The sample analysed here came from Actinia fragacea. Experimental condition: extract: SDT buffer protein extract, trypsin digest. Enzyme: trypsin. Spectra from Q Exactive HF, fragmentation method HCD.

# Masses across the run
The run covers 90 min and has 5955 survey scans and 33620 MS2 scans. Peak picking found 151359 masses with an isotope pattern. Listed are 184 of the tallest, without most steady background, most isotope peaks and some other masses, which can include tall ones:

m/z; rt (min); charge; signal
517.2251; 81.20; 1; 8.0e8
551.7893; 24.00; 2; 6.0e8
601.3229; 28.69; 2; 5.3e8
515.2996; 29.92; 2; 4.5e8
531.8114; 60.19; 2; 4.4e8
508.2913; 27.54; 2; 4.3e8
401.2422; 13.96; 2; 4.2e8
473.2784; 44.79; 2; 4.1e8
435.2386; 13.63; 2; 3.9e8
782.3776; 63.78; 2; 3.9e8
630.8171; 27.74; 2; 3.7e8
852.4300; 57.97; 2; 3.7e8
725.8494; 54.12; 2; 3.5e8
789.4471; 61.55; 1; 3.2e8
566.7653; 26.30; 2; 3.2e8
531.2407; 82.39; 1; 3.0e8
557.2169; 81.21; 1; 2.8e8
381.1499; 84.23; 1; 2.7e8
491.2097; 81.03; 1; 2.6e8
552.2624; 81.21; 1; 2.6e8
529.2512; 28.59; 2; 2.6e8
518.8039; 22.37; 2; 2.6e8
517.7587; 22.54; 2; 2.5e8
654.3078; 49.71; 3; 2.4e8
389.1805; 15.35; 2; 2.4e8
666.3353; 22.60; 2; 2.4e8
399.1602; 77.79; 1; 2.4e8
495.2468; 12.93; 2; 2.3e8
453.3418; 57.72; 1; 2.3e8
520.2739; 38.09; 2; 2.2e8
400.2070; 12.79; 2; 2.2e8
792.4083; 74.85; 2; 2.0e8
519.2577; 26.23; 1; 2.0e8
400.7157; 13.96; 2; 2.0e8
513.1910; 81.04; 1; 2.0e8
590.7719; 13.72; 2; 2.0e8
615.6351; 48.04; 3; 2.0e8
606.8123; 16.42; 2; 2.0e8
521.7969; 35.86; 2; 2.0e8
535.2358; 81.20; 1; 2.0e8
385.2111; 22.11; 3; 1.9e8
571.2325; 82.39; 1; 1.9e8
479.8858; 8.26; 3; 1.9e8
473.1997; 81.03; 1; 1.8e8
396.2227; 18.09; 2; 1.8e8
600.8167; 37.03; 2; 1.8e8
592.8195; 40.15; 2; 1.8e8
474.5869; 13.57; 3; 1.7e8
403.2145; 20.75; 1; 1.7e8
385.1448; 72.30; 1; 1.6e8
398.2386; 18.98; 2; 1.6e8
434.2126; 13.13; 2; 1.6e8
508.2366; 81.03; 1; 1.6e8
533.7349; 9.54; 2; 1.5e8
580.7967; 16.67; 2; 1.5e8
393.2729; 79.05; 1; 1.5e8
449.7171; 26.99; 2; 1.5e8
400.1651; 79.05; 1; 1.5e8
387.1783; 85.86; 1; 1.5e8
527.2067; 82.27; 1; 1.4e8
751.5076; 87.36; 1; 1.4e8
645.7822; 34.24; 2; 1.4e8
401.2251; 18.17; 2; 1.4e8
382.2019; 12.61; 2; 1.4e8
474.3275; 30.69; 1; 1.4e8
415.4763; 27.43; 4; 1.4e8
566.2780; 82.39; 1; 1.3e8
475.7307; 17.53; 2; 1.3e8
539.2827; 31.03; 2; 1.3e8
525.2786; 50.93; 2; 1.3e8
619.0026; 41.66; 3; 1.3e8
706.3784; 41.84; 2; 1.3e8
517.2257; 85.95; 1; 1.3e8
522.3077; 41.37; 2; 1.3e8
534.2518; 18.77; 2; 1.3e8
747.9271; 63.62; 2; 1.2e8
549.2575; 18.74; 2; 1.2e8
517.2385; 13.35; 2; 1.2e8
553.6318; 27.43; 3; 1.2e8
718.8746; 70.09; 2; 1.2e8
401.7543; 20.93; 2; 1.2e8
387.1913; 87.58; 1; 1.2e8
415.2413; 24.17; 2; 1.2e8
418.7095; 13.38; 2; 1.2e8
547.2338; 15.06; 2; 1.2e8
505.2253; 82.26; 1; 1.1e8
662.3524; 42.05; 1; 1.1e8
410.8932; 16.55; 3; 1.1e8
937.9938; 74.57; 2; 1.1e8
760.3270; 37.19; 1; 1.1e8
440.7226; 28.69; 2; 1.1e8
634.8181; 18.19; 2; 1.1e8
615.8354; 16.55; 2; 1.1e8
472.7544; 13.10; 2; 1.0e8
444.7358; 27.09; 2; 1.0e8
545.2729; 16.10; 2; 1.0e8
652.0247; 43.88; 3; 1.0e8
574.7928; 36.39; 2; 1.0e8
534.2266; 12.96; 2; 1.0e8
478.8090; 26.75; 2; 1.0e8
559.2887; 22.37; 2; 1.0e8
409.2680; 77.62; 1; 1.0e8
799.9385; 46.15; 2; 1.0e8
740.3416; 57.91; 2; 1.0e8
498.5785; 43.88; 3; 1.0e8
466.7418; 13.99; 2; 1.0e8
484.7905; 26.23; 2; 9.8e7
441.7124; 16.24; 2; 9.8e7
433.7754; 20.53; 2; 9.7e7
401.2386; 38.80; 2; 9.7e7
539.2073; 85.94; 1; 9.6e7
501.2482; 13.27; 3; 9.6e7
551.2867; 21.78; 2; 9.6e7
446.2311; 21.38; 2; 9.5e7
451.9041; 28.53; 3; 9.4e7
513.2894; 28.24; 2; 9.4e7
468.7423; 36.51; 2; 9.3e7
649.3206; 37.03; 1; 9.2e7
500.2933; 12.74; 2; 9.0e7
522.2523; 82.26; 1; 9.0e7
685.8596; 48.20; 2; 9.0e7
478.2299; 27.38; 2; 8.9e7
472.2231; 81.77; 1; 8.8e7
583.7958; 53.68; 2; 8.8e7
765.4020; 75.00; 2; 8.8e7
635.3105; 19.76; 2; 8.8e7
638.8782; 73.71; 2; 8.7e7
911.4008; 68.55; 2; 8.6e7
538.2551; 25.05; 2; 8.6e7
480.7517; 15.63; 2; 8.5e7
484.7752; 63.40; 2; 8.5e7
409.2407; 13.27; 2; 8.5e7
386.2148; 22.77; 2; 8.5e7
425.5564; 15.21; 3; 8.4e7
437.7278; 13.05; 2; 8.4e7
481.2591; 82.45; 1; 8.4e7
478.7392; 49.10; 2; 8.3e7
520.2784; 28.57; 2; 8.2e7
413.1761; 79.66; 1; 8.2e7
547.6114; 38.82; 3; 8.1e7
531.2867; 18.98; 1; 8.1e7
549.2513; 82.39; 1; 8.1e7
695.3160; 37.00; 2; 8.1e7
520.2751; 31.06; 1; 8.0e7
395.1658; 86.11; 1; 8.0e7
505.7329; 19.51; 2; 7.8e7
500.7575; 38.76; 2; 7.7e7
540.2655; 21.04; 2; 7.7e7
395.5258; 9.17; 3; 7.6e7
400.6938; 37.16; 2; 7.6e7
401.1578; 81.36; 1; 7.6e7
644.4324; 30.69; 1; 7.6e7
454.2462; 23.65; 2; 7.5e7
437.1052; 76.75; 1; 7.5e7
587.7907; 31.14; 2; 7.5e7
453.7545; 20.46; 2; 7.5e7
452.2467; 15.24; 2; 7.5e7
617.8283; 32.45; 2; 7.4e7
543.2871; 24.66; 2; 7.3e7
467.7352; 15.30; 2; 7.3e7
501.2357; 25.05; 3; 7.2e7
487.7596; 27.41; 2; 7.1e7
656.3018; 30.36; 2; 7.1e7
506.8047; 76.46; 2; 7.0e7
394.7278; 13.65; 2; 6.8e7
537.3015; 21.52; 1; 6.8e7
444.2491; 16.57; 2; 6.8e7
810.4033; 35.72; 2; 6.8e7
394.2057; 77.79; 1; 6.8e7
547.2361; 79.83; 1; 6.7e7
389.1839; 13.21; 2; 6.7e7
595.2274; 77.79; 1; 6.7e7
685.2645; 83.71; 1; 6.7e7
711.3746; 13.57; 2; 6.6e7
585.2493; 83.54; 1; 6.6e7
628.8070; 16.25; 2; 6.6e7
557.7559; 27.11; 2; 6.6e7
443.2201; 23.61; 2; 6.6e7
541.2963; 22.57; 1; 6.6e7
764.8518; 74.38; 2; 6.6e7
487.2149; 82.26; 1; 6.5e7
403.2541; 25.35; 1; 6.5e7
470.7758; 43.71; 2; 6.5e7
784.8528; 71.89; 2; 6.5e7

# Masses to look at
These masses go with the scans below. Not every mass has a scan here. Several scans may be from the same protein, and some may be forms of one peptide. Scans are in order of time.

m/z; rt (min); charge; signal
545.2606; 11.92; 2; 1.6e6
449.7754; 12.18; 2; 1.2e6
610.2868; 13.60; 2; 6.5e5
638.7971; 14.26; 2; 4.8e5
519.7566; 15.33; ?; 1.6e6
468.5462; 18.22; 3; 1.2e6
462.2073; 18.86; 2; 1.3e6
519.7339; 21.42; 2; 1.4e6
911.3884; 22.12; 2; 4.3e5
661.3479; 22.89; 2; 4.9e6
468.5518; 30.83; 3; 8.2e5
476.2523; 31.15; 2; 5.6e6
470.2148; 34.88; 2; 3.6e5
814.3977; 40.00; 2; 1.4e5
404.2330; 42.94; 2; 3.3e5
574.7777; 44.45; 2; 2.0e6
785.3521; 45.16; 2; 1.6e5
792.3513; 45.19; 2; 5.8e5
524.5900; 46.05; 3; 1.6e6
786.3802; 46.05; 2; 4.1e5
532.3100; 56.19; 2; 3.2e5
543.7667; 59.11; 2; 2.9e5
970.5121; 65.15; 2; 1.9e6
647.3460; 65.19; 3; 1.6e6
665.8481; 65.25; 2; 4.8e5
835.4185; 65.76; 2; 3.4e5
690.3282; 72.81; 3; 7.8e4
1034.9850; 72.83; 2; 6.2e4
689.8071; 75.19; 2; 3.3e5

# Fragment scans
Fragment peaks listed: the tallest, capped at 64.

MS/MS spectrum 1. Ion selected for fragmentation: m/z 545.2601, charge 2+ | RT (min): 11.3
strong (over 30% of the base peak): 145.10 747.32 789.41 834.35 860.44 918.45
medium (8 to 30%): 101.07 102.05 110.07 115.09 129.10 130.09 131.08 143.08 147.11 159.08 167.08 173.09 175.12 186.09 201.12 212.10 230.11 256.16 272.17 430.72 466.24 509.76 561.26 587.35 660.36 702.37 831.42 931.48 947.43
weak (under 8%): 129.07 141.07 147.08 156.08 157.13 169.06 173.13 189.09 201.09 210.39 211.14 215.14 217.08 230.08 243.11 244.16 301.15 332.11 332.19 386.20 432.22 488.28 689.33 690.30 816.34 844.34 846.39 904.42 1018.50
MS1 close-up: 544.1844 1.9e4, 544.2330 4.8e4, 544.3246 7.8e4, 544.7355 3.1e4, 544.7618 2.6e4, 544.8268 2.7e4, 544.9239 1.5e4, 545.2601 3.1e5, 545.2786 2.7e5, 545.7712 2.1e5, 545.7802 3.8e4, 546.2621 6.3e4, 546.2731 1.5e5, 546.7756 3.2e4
Fragment ions: 101.07 [immonium Q], 102.05 [immonium E], 115.09 [a2], 143.08 [b2], 175.12 [y1], 256.16 [b3], 432.22 [y3], 561.26 [y4], 690.30 [y5], 747.32 [y6], 816.34 [y7-18], 834.35 [y7], 947.43 [y8]
Putative peptide: AALSGEEQER (prob. 0.99)
From: Coiled-coil domain-containing protein 151-like (LOC116308129, A0A6P8J9D0, Actinia tenebrosa)

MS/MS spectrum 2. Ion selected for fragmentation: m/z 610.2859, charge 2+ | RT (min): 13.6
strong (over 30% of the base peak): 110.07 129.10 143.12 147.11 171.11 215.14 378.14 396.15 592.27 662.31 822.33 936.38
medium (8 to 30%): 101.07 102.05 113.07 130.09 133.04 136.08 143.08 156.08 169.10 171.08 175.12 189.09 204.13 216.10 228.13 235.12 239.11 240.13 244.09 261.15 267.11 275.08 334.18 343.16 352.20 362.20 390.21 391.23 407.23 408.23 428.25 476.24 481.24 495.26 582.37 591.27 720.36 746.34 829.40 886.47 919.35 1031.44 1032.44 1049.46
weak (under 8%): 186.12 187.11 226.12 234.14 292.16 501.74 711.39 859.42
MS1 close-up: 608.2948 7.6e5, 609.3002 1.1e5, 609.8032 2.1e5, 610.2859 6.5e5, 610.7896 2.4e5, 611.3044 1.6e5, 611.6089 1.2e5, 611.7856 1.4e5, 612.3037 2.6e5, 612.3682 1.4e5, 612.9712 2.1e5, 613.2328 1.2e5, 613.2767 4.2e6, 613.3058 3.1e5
Fragment ions: 129.10 [y1-18], 130.09 [y1-17], 133.04 [immonium C(cam)], 143.12 [a2], 147.11 [y1], 171.11 [b2], 186.12 [y2-18], 187.11 [y2-17], 204.13 [y2], 216.10 [int(TGG)], 261.15 [y3], 362.20 [y4], 476.24 [y5], 591.27 [y6], 662.31 [y7], 822.33 [y8], 919.35 [y9-17], 936.38 [y9], 1032.44 [y10-17], 1049.46 [y10]
Putative peptide: AVINC(+57.02)ADNTGGK (prob. 0.99)
From: Large ribosomal subunit protein uL14 (LOC116295442, A0A6P8HUQ6, Actinia tenebrosa)

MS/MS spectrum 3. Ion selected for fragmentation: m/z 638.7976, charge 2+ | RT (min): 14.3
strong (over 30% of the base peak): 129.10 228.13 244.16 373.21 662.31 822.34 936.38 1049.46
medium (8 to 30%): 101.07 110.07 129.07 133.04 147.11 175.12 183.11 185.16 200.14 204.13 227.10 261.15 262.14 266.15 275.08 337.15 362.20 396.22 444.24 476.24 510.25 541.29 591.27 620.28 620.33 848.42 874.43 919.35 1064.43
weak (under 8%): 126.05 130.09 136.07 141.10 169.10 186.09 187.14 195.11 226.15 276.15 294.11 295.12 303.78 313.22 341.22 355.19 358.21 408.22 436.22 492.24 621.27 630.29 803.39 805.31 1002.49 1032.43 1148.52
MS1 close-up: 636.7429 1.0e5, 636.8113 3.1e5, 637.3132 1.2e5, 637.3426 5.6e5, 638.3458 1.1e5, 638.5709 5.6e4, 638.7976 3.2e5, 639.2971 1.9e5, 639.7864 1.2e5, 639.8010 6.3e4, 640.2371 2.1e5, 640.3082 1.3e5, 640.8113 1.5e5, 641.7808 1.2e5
Against scan 2, this peptide measures about 57.02 Da heavier. The peaks in common include scan 2's y3, y4, y5, y6, y7, y8, y9 and y10. Moved by the same mass: that scan's b2 to 228.13 (b3 here).
Fragment ions: 101.07 [a2], 129.07 [b2], 129.10 [y1-18], 130.09 [y1-17], 133.04 [immonium C(cam)], 147.11 [y1], 200.14 [a3], 204.13 [y2], 228.13 [b3], 261.15 [y3], 275.08 [int(NC(+57.02))], 313.22 [a4], 341.22 [b4], 362.20 [y4], 476.24 [y5], 591.27 [y6], 662.31 [y7], 805.31 [y8-17], 822.34 [y8], 919.35 [y9-17], 936.38 [y9], 1032.43 [y10-17], 1049.46 [y10], 1148.52 [y11]
Putative peptide: GAVINC(+57.02)ADNTGGK (prob. 0.99)
From: Large ribosomal subunit protein uL14 (LOC116295442, A0A6P8HUQ6, Actinia tenebrosa)

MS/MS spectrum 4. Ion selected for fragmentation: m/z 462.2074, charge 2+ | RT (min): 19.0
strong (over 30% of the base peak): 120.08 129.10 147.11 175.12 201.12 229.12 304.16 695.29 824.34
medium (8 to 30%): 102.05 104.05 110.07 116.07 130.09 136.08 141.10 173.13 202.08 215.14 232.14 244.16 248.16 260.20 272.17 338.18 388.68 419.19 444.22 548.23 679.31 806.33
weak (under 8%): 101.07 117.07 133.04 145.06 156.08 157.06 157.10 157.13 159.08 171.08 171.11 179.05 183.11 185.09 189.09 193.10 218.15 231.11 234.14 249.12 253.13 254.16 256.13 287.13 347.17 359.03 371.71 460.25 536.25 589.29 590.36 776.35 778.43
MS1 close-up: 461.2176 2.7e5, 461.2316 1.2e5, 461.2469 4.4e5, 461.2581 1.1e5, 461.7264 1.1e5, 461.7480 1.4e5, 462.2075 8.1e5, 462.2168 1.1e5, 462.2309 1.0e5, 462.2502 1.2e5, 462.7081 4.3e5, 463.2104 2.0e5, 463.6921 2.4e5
Fragment ions: 102.05 [immonium E], 120.08 [immonium F], 175.12 [y1], 201.12 [a2], 229.12 [b2], 287.13 [y2-17], 304.16 [y2], 419.19 [y3], 548.23 [y4], 695.29 [y5], 806.33 [y6-18], 824.34 [y6]
Putative peptide: VEFEDER (prob. 0.99)
From: Serine-arginine protein 55-like (LOC116306158, A0A6P8IXE9, Actinia tenebrosa)

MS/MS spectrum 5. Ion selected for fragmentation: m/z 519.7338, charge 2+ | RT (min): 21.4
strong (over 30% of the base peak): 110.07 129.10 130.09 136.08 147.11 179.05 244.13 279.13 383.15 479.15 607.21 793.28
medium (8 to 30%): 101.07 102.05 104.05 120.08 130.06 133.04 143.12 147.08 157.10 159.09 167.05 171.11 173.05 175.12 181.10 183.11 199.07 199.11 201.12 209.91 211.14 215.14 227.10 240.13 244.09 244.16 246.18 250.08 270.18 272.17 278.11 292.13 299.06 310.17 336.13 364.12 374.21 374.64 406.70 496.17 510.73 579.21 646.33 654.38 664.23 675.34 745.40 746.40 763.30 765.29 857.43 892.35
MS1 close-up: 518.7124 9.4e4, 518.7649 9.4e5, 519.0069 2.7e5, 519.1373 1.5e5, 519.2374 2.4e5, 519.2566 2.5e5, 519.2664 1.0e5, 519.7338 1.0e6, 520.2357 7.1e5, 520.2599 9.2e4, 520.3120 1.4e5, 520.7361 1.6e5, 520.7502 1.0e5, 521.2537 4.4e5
Fragment ions: 101.07 [immonium Q], 110.07 [immonium H], 129.10 [y1-18], 130.09 [y1-17], 147.11 [y1], 159.09 [immonium W], 199.07 [a2], 246.18 [y2], 336.13 [a3], 364.12 [b3], 406.70 [y6^2+], 479.15 [b4], 496.17 [int(DHDQ)], 510.73 [parent-18^2+], 579.21 [a5], 607.21 [b5], 675.34 [y5], 765.29 [a6], 793.28 [b6], 892.35 [b7]
Putative peptide: (-17.03)-QDHDQWVK (prob. 0.99)
From: Uncharacterized protein LOC116303695 (LOC116303695, A0A6P8IRZ1, Actinia tenebrosa)

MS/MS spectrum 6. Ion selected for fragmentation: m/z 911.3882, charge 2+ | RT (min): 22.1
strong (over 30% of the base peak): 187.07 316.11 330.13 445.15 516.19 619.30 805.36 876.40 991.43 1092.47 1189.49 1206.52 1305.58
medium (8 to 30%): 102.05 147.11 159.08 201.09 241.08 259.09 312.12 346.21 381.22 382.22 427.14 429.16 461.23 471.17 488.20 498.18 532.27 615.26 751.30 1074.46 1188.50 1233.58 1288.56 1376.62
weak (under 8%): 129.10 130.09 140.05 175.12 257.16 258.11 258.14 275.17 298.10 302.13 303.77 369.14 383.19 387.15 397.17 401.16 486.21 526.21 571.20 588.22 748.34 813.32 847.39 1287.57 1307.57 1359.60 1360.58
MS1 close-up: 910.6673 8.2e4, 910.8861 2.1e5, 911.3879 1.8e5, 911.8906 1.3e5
Fragment ions: 102.05 [immonium E], 129.10 [y1-18], 130.09 [y1-17], 147.11 [y1], 159.08 [a2], 187.07 [b2], 201.09 [int(AE)], 241.08 [int(EE-18)], 257.16 [y2-18], 258.11 [int(AGE)], 258.14 [y2-17], 259.09 [int(EE)], 275.17 [y2], 298.10 [b3-18], 312.12 [int(AEE-18)], 316.11 [b3], 330.13 [int(AEE)], 346.21 [y3], 401.16 [int(AEEA)], 427.14 [b4-18], 445.15 [b4], 461.23 [y4], 488.20 [a5], 498.18 [b5-18], 516.19 [b5], 532.27 [y5], 615.26 [b6], 619.30 [y6], 748.34 [y7], 805.36 [y8], 813.32 [b8-17], 876.40 [y9], 991.43 [y10], 1074.46 [y11-18], 1092.47 [y11], 1188.50 [y12-18], 1189.49 [y12-17], 1206.52 [y12], 1287.57 [y13-18], 1288.56 [y13-17], 1305.58 [y13], 1359.60 [y14-17], 1376.62 [y14]
Putative peptide: DAEEAVNTDAGESADAQK isolated at M+1 (prob. 0.99)
From: Coiled-coil domain-containing protein 151-like (LOC116308129, A0A6P8J9D0, Actinia tenebrosa)

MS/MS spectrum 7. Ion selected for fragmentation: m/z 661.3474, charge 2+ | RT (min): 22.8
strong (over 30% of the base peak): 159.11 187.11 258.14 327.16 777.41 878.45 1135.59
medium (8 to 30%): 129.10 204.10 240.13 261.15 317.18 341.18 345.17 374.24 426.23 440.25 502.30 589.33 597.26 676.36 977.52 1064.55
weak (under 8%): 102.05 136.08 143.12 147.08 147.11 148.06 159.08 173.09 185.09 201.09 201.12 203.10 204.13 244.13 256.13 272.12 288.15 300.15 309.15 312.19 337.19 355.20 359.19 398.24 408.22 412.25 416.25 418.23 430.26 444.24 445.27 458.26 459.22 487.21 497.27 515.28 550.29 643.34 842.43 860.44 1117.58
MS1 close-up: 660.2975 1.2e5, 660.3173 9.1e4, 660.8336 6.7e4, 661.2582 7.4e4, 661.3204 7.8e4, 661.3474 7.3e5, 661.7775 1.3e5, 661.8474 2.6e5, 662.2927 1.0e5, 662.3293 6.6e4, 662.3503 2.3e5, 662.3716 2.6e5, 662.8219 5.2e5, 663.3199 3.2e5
Fragment ions: 129.10 [y1-18], 147.11 [y1], 159.08 [int(AS)], 159.11 [a2], 185.09 [int(TT-18)], 187.11 [b2], 201.12 [int(VT)], 203.10 [int(TT)], 204.13 [y2], 240.13 [b3-18], 244.13 [y3-17], 258.14 [b3], 261.15 [y3], 288.15 [int(SVT)], 317.18 [a4], 327.16 [b4-18], 345.17 [b4], 359.19 [int(ASVT)], 374.24 [y4], 416.25 [a5], 426.23 [b5-18], 444.24 [b5], 445.27 [y5], 502.30 [y6], 589.33 [y7], 676.36 [y8], 777.41 [y9], 860.44 [y10-18], 878.45 [y10], 977.52 [y11], 1064.55 [y12], 1117.58 [y13-18], 1135.59 [y13]
Putative peptide: SVASVTTSSGAIGGK (prob. 0.99)
From: Caspase-3-like isoform X1 (LOC116303938, A0A6P8IR53, Actinia tenebrosa)

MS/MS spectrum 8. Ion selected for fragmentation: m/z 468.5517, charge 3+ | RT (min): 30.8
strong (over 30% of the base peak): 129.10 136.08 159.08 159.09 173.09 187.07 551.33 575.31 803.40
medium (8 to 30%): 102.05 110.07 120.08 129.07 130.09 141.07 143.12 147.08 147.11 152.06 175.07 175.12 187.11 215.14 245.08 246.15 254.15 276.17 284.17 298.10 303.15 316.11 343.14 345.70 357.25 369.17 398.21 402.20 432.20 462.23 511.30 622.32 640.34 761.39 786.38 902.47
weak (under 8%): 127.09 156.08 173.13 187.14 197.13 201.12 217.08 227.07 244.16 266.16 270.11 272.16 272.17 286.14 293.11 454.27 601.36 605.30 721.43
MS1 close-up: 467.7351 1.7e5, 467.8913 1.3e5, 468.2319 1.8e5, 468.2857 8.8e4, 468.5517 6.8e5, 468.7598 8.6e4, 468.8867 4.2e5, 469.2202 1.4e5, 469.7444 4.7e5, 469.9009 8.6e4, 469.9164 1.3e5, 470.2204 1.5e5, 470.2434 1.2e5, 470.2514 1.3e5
Fragment ions: 102.05 [immonium E], 110.07 [immonium H], 129.10 [y1-18], 130.09 [y1-17], 136.08 [immonium Y], 147.11 [y1], 159.08 [a2], 187.07 [b2], 266.16 [y2-18], 284.17 [y2], 286.14 [int(DAV)], 298.10 [b3-18], 316.11 [b3], 398.21 [y3], 402.20 [y6^2+], 511.30 [y4], 622.32 [y5-18], 640.34 [y5], 786.38 [y6-17], 803.40 [y6], 902.47 [y7]
Putative peptide: DAEDAVYELNHK (prob. 0.99)
From: Serine-arginine protein 55-like (LOC116306158, A0A6P8IXE9, Actinia tenebrosa)

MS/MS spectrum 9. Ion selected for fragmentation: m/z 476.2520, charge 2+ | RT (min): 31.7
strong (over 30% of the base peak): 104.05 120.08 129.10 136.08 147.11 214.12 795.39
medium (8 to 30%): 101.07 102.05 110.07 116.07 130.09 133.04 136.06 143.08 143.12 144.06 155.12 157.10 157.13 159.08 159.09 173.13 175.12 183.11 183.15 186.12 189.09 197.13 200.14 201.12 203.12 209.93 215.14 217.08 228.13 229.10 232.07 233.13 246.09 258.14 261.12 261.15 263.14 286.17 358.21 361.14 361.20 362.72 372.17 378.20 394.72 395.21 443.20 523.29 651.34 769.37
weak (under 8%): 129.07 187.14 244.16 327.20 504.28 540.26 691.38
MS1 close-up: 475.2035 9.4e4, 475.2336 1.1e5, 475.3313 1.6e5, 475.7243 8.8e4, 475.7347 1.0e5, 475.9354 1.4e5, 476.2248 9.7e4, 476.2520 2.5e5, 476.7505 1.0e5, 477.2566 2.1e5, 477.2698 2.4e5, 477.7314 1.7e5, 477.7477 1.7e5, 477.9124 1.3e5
Fragment ions: 102.05 [immonium E], 120.08 [immonium F], 129.10 [a2], 157.10 [b2], 175.12 [y1], 186.12 [a3], 214.12 [b3], 358.21 [y3-17], 504.28 [y4], 651.34 [y5], 795.39 [y7]
Putative peptide: GVGSFEISR (prob. 0.90)
From: Eukaryotic translation initiation factor 2A (LOC116291710, A0A6P8HG29, Actinia tenebrosa)

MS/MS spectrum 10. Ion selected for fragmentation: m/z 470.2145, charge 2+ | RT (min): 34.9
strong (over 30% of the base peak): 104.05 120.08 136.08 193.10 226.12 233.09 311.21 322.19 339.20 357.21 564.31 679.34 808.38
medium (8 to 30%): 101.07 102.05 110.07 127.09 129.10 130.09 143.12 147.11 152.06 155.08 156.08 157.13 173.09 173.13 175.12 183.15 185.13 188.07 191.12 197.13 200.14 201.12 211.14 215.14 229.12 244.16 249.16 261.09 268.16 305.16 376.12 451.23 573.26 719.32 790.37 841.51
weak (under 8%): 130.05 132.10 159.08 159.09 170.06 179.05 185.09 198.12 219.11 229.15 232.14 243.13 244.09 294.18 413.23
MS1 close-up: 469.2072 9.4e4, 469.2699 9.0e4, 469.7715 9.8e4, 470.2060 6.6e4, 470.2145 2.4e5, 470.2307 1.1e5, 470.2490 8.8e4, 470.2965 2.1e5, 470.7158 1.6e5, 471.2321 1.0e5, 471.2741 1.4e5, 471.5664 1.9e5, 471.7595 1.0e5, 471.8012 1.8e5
Fragment ions: 102.05 [immonium E], 104.05 [immonium M], 120.08 [immonium F], 175.12 [y1], 233.09 [a2], 261.09 [b2], 305.16 [y2-17], 322.19 [y2], 376.12 [b3], 451.23 [y3], 564.31 [y4], 679.34 [y5], 790.37 [y6-18], 808.38 [y6]
Putative peptide: MEDLEFR (prob. 0.99)
From: Coiled-coil domain-containing protein 151-like (LOC116308129, A0A6P8J9D0, Actinia tenebrosa)

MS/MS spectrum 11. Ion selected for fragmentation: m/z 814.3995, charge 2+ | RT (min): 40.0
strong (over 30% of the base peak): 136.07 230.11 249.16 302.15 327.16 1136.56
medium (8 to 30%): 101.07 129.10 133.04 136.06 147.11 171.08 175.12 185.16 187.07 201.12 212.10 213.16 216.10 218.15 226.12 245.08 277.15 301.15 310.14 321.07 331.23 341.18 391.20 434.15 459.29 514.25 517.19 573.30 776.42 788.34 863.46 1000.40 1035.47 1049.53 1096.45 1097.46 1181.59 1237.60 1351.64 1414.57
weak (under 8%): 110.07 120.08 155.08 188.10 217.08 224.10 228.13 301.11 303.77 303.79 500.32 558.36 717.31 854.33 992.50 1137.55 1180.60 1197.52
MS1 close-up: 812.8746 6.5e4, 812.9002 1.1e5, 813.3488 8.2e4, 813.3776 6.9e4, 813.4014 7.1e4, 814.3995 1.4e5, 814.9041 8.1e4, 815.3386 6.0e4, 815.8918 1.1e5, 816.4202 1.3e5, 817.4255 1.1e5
Fragment ions: 101.07 [immonium Q], 129.10 [y1-18], 136.07 [immonium Y], 147.11 [y1], 201.12 [y2-17], 218.15 [y2], 249.16 [a2], 277.15 [b2], 331.23 [y3], 391.20 [b3], 459.29 [y4], 558.36 [y5], 776.42 [y7], 863.46 [y8], 992.50 [y9], 1049.53 [y10], 1136.56 [y11], 1237.60 [y12], 1351.64 [y13]
Putative peptide: YINTSGESSMVQLAK (prob. 0.99)
From: Eukaryotic translation initiation factor 2A (LOC116291710, A0A6P8HG29, Actinia tenebrosa)

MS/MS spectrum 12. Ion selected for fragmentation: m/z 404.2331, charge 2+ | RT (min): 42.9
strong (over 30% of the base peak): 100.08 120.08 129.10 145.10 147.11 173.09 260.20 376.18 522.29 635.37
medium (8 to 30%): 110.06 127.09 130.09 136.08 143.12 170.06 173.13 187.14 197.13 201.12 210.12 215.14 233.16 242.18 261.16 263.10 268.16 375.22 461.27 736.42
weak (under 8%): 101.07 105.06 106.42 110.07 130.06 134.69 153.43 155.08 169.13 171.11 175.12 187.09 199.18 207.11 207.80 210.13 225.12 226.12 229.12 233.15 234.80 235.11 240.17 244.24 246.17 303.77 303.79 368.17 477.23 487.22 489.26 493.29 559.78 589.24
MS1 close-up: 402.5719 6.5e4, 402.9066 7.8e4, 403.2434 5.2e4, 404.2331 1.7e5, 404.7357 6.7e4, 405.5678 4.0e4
Fragment ions: 120.08 [immonium F], 129.10 [y1-18], 130.09 [y1-17], 145.10 [a2], 147.11 [y1], 155.08 [b2-18], 173.09 [b2], 187.14 [int(TL-28)], 197.13 [int(TL-18)], 201.12 [int(DI-28)], 215.14 [int(TL)], 229.12 [int(DI)], 233.16 [int(LF-28)], 235.11 [int(FD-28)], 242.18 [y2-18], 260.20 [y2], 261.16 [int(LF)], 263.10 [int(FD)], 268.16 [b3-18], 375.22 [y3], 376.18 [int(LFD)], 477.23 [int(TLFD)], 522.29 [y4], 635.37 [y5], 736.42 [y6]
Putative peptide: ATLFDIK (prob. 0.95)
From: Eukaryotic translation initiation factor 2A (LOC116291710, A0A6P8HG29, Actinia tenebrosa)

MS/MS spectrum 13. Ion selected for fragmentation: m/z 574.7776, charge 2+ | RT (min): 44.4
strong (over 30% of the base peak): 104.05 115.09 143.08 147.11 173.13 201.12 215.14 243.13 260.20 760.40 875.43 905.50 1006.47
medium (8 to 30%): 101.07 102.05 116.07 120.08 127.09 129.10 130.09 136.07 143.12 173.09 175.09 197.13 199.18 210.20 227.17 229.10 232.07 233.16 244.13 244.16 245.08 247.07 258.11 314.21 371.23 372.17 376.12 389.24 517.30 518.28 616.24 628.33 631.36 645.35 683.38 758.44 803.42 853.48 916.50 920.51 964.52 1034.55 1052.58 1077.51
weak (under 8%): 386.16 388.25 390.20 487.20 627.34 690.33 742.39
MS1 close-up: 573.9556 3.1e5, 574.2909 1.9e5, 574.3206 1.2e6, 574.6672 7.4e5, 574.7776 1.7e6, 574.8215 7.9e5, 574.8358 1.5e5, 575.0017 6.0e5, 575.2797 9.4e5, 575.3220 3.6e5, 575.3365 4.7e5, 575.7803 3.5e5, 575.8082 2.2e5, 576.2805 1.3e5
Fragment ions: 102.05 [immonium E], 104.05 [immonium M], 115.09 [a2], 129.10 [y1-18], 130.09 [y1-17], 143.08 [b2], 147.11 [y1], 260.20 [y2], 371.23 [y3-18], 376.12 [int(MDE)], 389.24 [y3], 487.20 [int(DELE)], 518.28 [y4], 631.36 [y5], 742.39 [y6-18], 760.40 [y6], 875.43 [y7], 1006.47 [y8], 1077.51 [y9]
Putative peptide: AAMDELEELK (prob. 0.99)
From: Coiled-coil domain-containing protein 151-like (LOC116308129, A0A6P8J9D0, Actinia tenebrosa)

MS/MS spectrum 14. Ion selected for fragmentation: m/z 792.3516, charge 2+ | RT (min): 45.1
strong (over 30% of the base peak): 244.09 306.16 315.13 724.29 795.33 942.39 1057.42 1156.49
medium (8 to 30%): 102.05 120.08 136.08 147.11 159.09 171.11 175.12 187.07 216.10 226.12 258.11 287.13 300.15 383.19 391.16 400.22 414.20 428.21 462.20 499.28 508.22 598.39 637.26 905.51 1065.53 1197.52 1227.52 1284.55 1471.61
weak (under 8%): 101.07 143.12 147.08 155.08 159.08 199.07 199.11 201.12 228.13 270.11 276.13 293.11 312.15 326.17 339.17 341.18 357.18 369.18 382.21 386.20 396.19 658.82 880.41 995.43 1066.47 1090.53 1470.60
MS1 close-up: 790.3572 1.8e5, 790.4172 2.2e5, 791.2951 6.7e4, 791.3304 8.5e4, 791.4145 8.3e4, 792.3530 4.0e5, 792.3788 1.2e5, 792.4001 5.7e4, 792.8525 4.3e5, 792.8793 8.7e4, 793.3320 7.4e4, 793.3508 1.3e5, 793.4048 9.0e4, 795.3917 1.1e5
Fragment ions: 102.05 [immonium E], 120.08 [immonium F], 143.12 [a2], 159.08 [int(AS)], 171.11 [b2], 175.12 [y1], 187.07 [int(GE)], 228.13 [int(GAV)], 244.09 [int(GEG)], 258.11 [int(EGA)], 300.15 [b3], 306.16 [y2], 315.13 [int(GEGA)], 339.17 [b4-18], 357.18 [b4], 400.22 [a5], 428.21 [b5], 508.22 [y4], 637.26 [y5], 724.29 [y6], 795.33 [y7], 942.39 [y8], 1057.42 [y9], 1156.49 [y10], 1227.52 [y11], 1284.55 [y12], 1470.60 [y14], 1471.61 [y14 13C]
Putative peptide: IGEGAVDFASESDMR (prob. 0.99)
From: Serine-arginine protein 55-like (LOC116306158, A0A6P8IXE9, Actinia tenebrosa)

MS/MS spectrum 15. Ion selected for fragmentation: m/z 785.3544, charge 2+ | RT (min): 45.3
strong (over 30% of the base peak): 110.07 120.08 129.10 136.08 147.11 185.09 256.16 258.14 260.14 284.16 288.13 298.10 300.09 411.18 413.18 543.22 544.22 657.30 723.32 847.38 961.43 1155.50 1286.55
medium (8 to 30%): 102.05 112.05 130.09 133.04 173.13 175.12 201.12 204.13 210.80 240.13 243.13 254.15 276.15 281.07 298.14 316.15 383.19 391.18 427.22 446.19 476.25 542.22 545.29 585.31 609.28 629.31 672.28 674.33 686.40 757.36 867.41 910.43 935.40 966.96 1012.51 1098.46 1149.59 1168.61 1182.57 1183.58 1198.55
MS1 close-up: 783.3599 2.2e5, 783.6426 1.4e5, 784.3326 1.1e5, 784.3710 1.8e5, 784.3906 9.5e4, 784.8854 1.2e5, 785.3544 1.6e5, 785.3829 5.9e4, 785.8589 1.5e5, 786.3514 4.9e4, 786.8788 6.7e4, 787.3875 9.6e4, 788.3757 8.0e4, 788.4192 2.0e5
Fragment ions: 102.05 [immonium E], 110.07 [immonium H], 129.10 [y1-18], 130.09 [y1-17], 147.11 [y1], 185.09 [b2], 256.16 [a3], 258.14 [y2-18], 276.15 [y2], 284.16 [b3], 391.18 [y3], 609.28 [b6], 723.32 [b7], 847.38 [y7], 935.40 [b9], 961.43 [y8], 1155.50 [y10], 1286.55 [y11]
Putative peptide: (+42.01)-AAVMGHNPDLMDEK (prob. 0.99)
From: Pre-mRNA-processing-splicing factor 8 (LOC116305004, A0A6P8IXB1, Actinia tenebrosa)

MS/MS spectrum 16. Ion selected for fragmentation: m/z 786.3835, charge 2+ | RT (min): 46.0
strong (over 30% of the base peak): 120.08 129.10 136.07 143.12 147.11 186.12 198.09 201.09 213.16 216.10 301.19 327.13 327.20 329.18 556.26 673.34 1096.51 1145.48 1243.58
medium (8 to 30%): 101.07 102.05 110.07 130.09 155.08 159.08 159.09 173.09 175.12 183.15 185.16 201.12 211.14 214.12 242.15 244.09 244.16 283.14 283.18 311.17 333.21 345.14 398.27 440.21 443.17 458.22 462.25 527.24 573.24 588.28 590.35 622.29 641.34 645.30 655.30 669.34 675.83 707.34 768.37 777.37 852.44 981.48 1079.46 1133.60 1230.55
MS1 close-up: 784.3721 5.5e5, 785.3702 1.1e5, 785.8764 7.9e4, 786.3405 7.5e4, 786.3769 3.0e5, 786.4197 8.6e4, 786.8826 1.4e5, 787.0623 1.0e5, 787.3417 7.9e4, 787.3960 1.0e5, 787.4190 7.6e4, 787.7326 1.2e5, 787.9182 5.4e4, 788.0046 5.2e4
Fragment ions: 102.05 [immonium E], 120.08 [immonium F], 129.10 [y1-18], 130.09 [y1-17], 147.11 [y1], 159.08 [b2], 198.09 [b3-18], 216.10 [b3], 301.19 [a4], 311.17 [b4-18], 329.18 [b4], 333.21 [y3], 462.25 [y4], 590.35 [y5], 622.29 [y10^2+], 707.34 [y12^2+], 777.37 [parent-18^2+], 852.44 [y7], 981.48 [y8], 1096.51 [y9], 1243.58 [y10]
Putative peptide: GTGIFDEFDKESVK (prob. 0.99)
From: Caspase-3-like isoform X1 (LOC116303938, A0A6P8IR53, Actinia tenebrosa)

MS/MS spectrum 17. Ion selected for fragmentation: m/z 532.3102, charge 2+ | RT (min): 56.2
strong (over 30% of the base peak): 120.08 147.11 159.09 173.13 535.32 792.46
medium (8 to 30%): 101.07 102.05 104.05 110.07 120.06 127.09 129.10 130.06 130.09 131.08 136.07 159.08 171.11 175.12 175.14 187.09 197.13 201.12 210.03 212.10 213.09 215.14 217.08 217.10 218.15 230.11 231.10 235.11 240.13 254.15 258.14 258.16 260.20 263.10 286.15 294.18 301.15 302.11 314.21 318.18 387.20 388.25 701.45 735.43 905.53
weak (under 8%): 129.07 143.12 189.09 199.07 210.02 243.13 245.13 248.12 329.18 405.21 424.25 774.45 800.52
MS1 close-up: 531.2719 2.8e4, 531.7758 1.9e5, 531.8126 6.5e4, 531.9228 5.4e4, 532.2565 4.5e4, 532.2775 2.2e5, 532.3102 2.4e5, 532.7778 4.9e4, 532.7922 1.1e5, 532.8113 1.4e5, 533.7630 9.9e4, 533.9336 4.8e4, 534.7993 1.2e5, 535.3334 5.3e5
Fragment ions: 120.08 [immonium F], 129.10 [y1-18], 130.09 [y1-17], 131.08 [a2], 147.11 [y1], 159.08 [b2], 201.12 [y2-17], 218.15 [y2], 240.13 [int(SIG-18)], 254.15 [b3-18], 258.14 [int(SIG)], 314.21 [y3-17], 318.18 [int(IFG)], 329.18 [b4], 388.25 [y4], 405.21 [int(GSIF)], 535.32 [y5], 735.43 [y7], 774.45 [y8-18], 792.46 [y8], 905.53 [y9]
Putative peptide: ASIGSIFGIAK (prob. 0.99)
From: Fructose-1,6-bisphosphatase isozyme 2 (LOC116299279, A0A6P8I5E0, Actinia tenebrosa)

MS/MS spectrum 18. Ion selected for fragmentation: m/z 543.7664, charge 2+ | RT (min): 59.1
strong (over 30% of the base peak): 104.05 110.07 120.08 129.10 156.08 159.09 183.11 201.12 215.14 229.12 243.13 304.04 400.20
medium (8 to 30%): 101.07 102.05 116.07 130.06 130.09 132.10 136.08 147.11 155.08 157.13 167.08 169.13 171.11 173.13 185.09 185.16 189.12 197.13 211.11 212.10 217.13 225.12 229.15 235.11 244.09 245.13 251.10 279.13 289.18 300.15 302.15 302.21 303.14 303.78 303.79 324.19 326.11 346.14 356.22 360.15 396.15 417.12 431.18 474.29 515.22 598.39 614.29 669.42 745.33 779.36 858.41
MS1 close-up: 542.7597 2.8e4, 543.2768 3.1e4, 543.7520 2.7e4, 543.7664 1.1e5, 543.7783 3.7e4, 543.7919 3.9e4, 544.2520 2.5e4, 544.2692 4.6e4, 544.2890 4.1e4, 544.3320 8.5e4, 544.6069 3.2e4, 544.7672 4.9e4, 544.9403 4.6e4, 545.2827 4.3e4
Fragment ions: no ion series assigned
Putative peptide: no peptide assigned

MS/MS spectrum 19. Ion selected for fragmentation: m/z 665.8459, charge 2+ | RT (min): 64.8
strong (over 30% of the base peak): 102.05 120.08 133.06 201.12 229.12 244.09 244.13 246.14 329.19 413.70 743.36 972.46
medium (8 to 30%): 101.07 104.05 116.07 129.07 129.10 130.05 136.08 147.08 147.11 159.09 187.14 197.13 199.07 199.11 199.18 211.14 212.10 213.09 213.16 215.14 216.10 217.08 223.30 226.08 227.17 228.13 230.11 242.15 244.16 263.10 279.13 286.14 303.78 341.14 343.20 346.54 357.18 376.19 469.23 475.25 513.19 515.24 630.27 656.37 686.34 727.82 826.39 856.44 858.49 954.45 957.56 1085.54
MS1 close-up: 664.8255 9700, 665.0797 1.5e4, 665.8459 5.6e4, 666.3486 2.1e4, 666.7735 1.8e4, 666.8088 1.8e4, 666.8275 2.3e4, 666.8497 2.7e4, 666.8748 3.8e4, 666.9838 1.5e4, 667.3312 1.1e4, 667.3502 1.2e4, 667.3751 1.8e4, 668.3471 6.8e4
Fragment ions: 101.07 [immonium Q], 102.05 [immonium E], 133.06 [y1], 201.12 [a2], 212.10 [int(GAT-18)], 228.13 [y2-18], 229.12 [b2], 230.11 [int(GAT)], 246.14 [y2], 286.14 [b3], 343.20 [int(LTQ)], 357.18 [b4], 515.24 [b6], 630.27 [b7], 743.36 [b8], 826.39 [b9-18], 856.44 [y8-17], 954.45 [b10-18], 972.46 [b10], 1085.54 [b11]
Putative peptide: VEGATGDLTQLLN (prob. 0.99)
From: Fructose-1,6-bisphosphatase isozyme 2 (LOC116299279, A0A6P8I5E0, Actinia tenebrosa)

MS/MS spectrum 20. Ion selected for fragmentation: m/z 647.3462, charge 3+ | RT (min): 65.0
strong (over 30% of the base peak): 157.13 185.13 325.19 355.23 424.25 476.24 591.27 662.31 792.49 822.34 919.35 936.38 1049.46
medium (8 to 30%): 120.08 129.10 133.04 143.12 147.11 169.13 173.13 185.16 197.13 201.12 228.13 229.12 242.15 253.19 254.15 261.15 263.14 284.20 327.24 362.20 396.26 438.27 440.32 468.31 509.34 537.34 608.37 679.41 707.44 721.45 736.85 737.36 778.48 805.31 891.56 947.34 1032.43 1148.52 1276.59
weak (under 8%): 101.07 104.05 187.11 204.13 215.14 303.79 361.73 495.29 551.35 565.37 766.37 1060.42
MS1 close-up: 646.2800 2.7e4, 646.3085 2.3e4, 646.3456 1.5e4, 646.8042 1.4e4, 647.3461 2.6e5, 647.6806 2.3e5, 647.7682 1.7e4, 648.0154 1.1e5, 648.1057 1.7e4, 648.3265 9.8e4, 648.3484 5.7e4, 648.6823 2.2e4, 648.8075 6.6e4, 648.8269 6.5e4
Relative to scan 3, the neutral mass is about 663.44 Da heavier. The peaks in common include that scan's y4, y5, y6, y7, y8, y9, y10 and y11. Shifted by that mass: scan 3's b2 to 792.49 (b9 here), b3 to 891.56 (b10 here).
Fragment ions: 129.10 [y1-18], 133.04 [immonium C(cam)], 147.11 [y1], 157.13 [a2], 169.13 [int(PV-28)], 185.13 [b2], 187.11 [y2-17], 197.13 [int(PV)], 204.13 [y2], 228.13 [int(IN)], 242.15 [int(ALG)], 254.15 [int(PVG)], 261.15 [y3], 284.20 [int(LGL)], 325.19 [int(PVGA)], 327.24 [a4], 355.23 [b4], 362.20 [y4], 424.25 [int(PVGAV)], 440.32 [a5], 468.31 [b5], 476.24 [y5], 537.34 [int(PVGAVI)], 565.37 [b6], 591.27 [y6], 662.31 [y7], 721.45 [b8], 736.85 [y15^2+], 737.36 [y15^2+ 13C], 792.49 [b9], 805.31 [y8-17], 822.34 [y8], 891.56 [b10], 919.35 [y9-17], 936.38 [y9], 1032.43 [y10-17], 1049.46 [y10], 1148.52 [y11], 1276.59 [y13]
Putative peptide: IALGLPVGAVINC(+57.02)ADNTGGK (prob. 0.99)
From: Large ribosomal subunit protein uL14 (LOC116295442, A0A6P8HUQ6, Actinia tenebrosa)

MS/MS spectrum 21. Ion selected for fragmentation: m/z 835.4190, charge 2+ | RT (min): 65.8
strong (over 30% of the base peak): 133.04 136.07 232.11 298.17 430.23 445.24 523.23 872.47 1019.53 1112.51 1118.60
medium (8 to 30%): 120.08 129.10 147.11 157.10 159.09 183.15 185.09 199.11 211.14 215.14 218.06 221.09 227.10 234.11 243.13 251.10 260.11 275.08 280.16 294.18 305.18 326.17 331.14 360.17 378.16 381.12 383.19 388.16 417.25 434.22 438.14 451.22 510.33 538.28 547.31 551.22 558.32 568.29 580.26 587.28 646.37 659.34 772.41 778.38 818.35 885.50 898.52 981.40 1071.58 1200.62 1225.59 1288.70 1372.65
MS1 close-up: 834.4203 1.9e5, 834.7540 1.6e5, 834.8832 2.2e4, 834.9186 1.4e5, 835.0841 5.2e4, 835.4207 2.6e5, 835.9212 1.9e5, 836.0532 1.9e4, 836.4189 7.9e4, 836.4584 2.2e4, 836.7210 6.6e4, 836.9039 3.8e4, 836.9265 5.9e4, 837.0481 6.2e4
Fragment ions: 120.08 [immonium F], 136.07 [immonium Y], 157.10 [a2], 185.09 [b2], 280.16 [b3-18], 298.17 [b3], 417.25 [a4], 445.24 [b4], 538.28 [y4], 558.32 [b5], 1112.51 [y10], 1225.59 [y11], 1372.65 [y12]
Putative peptide: SPIFIGSSEDVKDYL (prob. 0.80); or none of these (prob. 0.20)
From: Fructose-1,6-bisphosphatase isozyme 2 (LOC116299279, A0A6P8I5E0, Actinia tenebrosa), if the peptide is right

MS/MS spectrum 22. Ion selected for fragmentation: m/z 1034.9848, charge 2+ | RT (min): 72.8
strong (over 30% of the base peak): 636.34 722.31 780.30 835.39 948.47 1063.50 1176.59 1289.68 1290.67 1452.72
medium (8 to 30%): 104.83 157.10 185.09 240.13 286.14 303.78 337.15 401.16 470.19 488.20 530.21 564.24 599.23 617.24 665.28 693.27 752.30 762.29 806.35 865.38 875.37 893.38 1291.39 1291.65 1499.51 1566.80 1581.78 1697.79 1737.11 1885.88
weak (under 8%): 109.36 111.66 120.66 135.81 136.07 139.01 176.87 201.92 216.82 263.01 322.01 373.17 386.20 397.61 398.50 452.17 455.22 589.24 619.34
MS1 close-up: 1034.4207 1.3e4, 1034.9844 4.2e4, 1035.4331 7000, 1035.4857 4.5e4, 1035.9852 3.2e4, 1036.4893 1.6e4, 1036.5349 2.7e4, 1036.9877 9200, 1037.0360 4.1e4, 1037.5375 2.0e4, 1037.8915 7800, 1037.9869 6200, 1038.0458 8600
Fragment ions: 136.07 [immonium Y], 157.10 [a2], 185.09 [b2], 286.14 [b3], 373.17 [b4], 386.20 [y3-18], 401.16 [int(PTSD)], 470.19 [b5-18], 488.20 [b5], 530.21 [int(PTSDE)], 564.24 [y4], 589.24 [a6], 599.23 [b6-18], 617.24 [b6], 636.34 [y11-18^2+], 665.28 [y5], 693.27 [int(PTSDEY)], 722.31 [y6], 762.29 [b7-18], 780.30 [b7], 835.39 [y7], 865.38 [a8], 875.37 [b8-18], 893.38 [b8], 948.47 [y8], 1063.50 [y9], 1176.59 [y10], 1289.68 [y11], 1452.72 [y12], 1581.78 [y13]
Putative peptide: SPTSDEYILDLLGTC(+57.02)EQK (prob. 0.99)
From: Coiled-coil domain-containing protein 151-like (LOC116308129, A0A6P8J9D0, Actinia tenebrosa)

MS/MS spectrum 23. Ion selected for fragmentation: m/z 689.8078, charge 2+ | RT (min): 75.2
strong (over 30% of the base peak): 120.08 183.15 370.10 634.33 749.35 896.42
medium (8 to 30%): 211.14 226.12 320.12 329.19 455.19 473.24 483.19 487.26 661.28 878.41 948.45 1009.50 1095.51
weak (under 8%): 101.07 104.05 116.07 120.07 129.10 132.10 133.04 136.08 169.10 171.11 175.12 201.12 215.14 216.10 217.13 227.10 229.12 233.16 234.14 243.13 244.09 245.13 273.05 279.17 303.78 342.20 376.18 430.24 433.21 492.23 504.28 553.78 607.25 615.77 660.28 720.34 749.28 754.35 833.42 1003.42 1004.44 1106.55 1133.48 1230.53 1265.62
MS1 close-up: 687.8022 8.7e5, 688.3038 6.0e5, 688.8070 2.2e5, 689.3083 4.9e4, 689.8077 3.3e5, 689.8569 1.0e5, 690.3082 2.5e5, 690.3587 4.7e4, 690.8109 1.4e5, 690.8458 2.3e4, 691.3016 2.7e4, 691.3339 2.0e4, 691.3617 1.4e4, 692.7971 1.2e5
Fragment ions: 120.08 [immonium F], 175.12 [y1], 183.15 [int(PI-28)], 211.14 [int(PI)], 216.10 [int(GTG)], 227.10 [int(EP)], 273.05 [b2], 320.12 [int(DFG)], 329.19 [y3], 370.10 [b3], 376.18 [int(IFD)], 430.24 [y4], 455.19 [a4], 473.24 [int(PIFD)], 483.19 [b4], 487.26 [y5], 553.78 [y10^2+], 634.33 [y6], 749.35 [y7], 878.41 [y8-18], 896.42 [y8], 1009.50 [y9], 1106.55 [y10]
Putative peptide: C(+39.99)EPIFDFGTGPR (prob. 0.75); or none of these (prob. 0.25)
From: Eukaryotic translation initiation factor 2A (LOC116291710, A0A6P8HG29, Actinia tenebrosa), if the peptide is right

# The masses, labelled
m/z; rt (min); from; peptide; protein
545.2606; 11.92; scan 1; AALSGEEQER; Coiled-coil domain-containing protein 151-like (A0A6P8J9D0)
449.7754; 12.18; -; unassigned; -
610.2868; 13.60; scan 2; AVINC(+57.02)ADNTGGK; Large ribosomal subunit protein uL14 (A0A6P8HUQ6)
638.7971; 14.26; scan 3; GAVINC(+57.02)ADNTGGK; Large ribosomal subunit protein uL14 (A0A6P8HUQ6)
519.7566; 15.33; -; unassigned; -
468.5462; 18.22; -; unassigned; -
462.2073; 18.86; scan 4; VEFEDER; Serine-arginine protein 55-like (A0A6P8IXE9)
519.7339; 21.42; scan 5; (-17.03)-QDHDQWVK; Uncharacterized protein LOC116303695 (A0A6P8IRZ1)
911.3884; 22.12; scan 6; DAEEAVNTDAGESADAQK isolated at M+1; Coiled-coil domain-containing protein 151-like (A0A6P8J9D0)
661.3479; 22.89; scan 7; SVASVTTSSGAIGGK; Caspase-3-like isoform X1 (A0A6P8IR53)
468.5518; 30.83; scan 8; DAEDAVYELNHK; Serine-arginine protein 55-like (A0A6P8IXE9)
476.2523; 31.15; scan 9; GVGSFEISR; Eukaryotic translation initiation factor 2A (A0A6P8HG29)
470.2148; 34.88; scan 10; MEDLEFR; Coiled-coil domain-containing protein 151-like (A0A6P8J9D0)
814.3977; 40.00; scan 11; YINTSGESSMVQLAK; Eukaryotic translation initiation factor 2A (A0A6P8HG29)
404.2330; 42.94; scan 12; ATLFDIK; Eukaryotic translation initiation factor 2A (A0A6P8HG29)
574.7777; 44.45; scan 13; AAMDELEELK; Coiled-coil domain-containing protein 151-like (A0A6P8J9D0)
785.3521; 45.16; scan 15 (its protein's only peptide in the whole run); (+42.01)-AAVMGHNPDLMDEK; Pre-mRNA-processing-splicing factor 8 (A0A6P8IXB1) (rests on one peptide)
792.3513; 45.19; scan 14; IGEGAVDFASESDMR; Serine-arginine protein 55-like (A0A6P8IXE9)
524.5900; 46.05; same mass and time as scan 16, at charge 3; GTGIFDEFDKESVK; Caspase-3-like isoform X1 (A0A6P8IR53)
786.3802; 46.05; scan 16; GTGIFDEFDKESVK; Caspase-3-like isoform X1 (A0A6P8IR53)
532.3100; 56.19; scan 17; ASIGSIFGIAK; Fructose-1,6-bisphosphatase isozyme 2 (A0A6P8I5E0)
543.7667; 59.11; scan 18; unassigned; -
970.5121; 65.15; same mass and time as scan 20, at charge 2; IALGLPVGAVINC(+57.02)ADNTGGK; Large ribosomal subunit protein uL14 (A0A6P8HUQ6)
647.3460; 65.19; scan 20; IALGLPVGAVINC(+57.02)ADNTGGK; Large ribosomal subunit protein uL14 (A0A6P8HUQ6)
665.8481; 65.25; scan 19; VEGATGDLTQLLN; Fructose-1,6-bisphosphatase isozyme 2 (A0A6P8I5E0)
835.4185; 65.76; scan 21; SPIFIGSSEDVKDYL (uncertain); Fructose-1,6-bisphosphatase isozyme 2 (A0A6P8I5E0), if the peptide is right
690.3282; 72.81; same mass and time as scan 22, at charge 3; SPTSDEYILDLLGTC(+57.02)EQK; Coiled-coil domain-containing protein 151-like (A0A6P8J9D0)
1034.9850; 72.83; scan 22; SPTSDEYILDLLGTC(+57.02)EQK; Coiled-coil domain-containing protein 151-like (A0A6P8J9D0)
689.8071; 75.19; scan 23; C(+39.99)EPIFDFGTGPR (uncertain); Eukaryotic translation initiation factor 2A (A0A6P8HG29), if the peptide is right

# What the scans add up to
- Scans 1, 6, 10, 13 and 22: 5 peptides of Coiled-coil domain-containing protein 151-like (LOC116308129, A0A6P8J9D0, Actinia tenebrosa). These scans cover residues 136-153, 205-214, 285-294, 433-450 and 470-476 of its 546 residues.
- Scans 2, 3 and 20: 3 peptides of Large ribosomal subunit protein uL14 (LOC116295442, A0A6P8HUQ6, Actinia tenebrosa). These scans cover residues 16-35 of its 140 residues.
- Scans 4, 8 and 14: 3 peptides of Serine-arginine protein 55-like (LOC116306158, A0A6P8IXE9, Actinia tenebrosa). These scans cover residues 45-63 and 148-162 of its 245 residues.
- Scans 7 and 16: 2 peptides of Caspase-3-like isoform X1 (LOC116303938, A0A6P8IR53, Actinia tenebrosa). These scans cover residues 32-45 and 112-126 of its 411 residues.
- Scans 9, 11 and 12: 3 peptides of Eukaryotic translation initiation factor 2A (LOC116291710, A0A6P8HG29, Actinia tenebrosa). These scans cover residues 169-177, 258-272 and 299-305 of its 574 residues. Scan 23 may belong here too.
- Scans 17 and 19: 2 peptides of Fructose-1,6-bisphosphatase isozyme 2 (LOC116299279, A0A6P8I5E0, Actinia tenebrosa). These scans cover residues 20-32 and 127-137 of its 338 residues. Scan 21 may belong here too.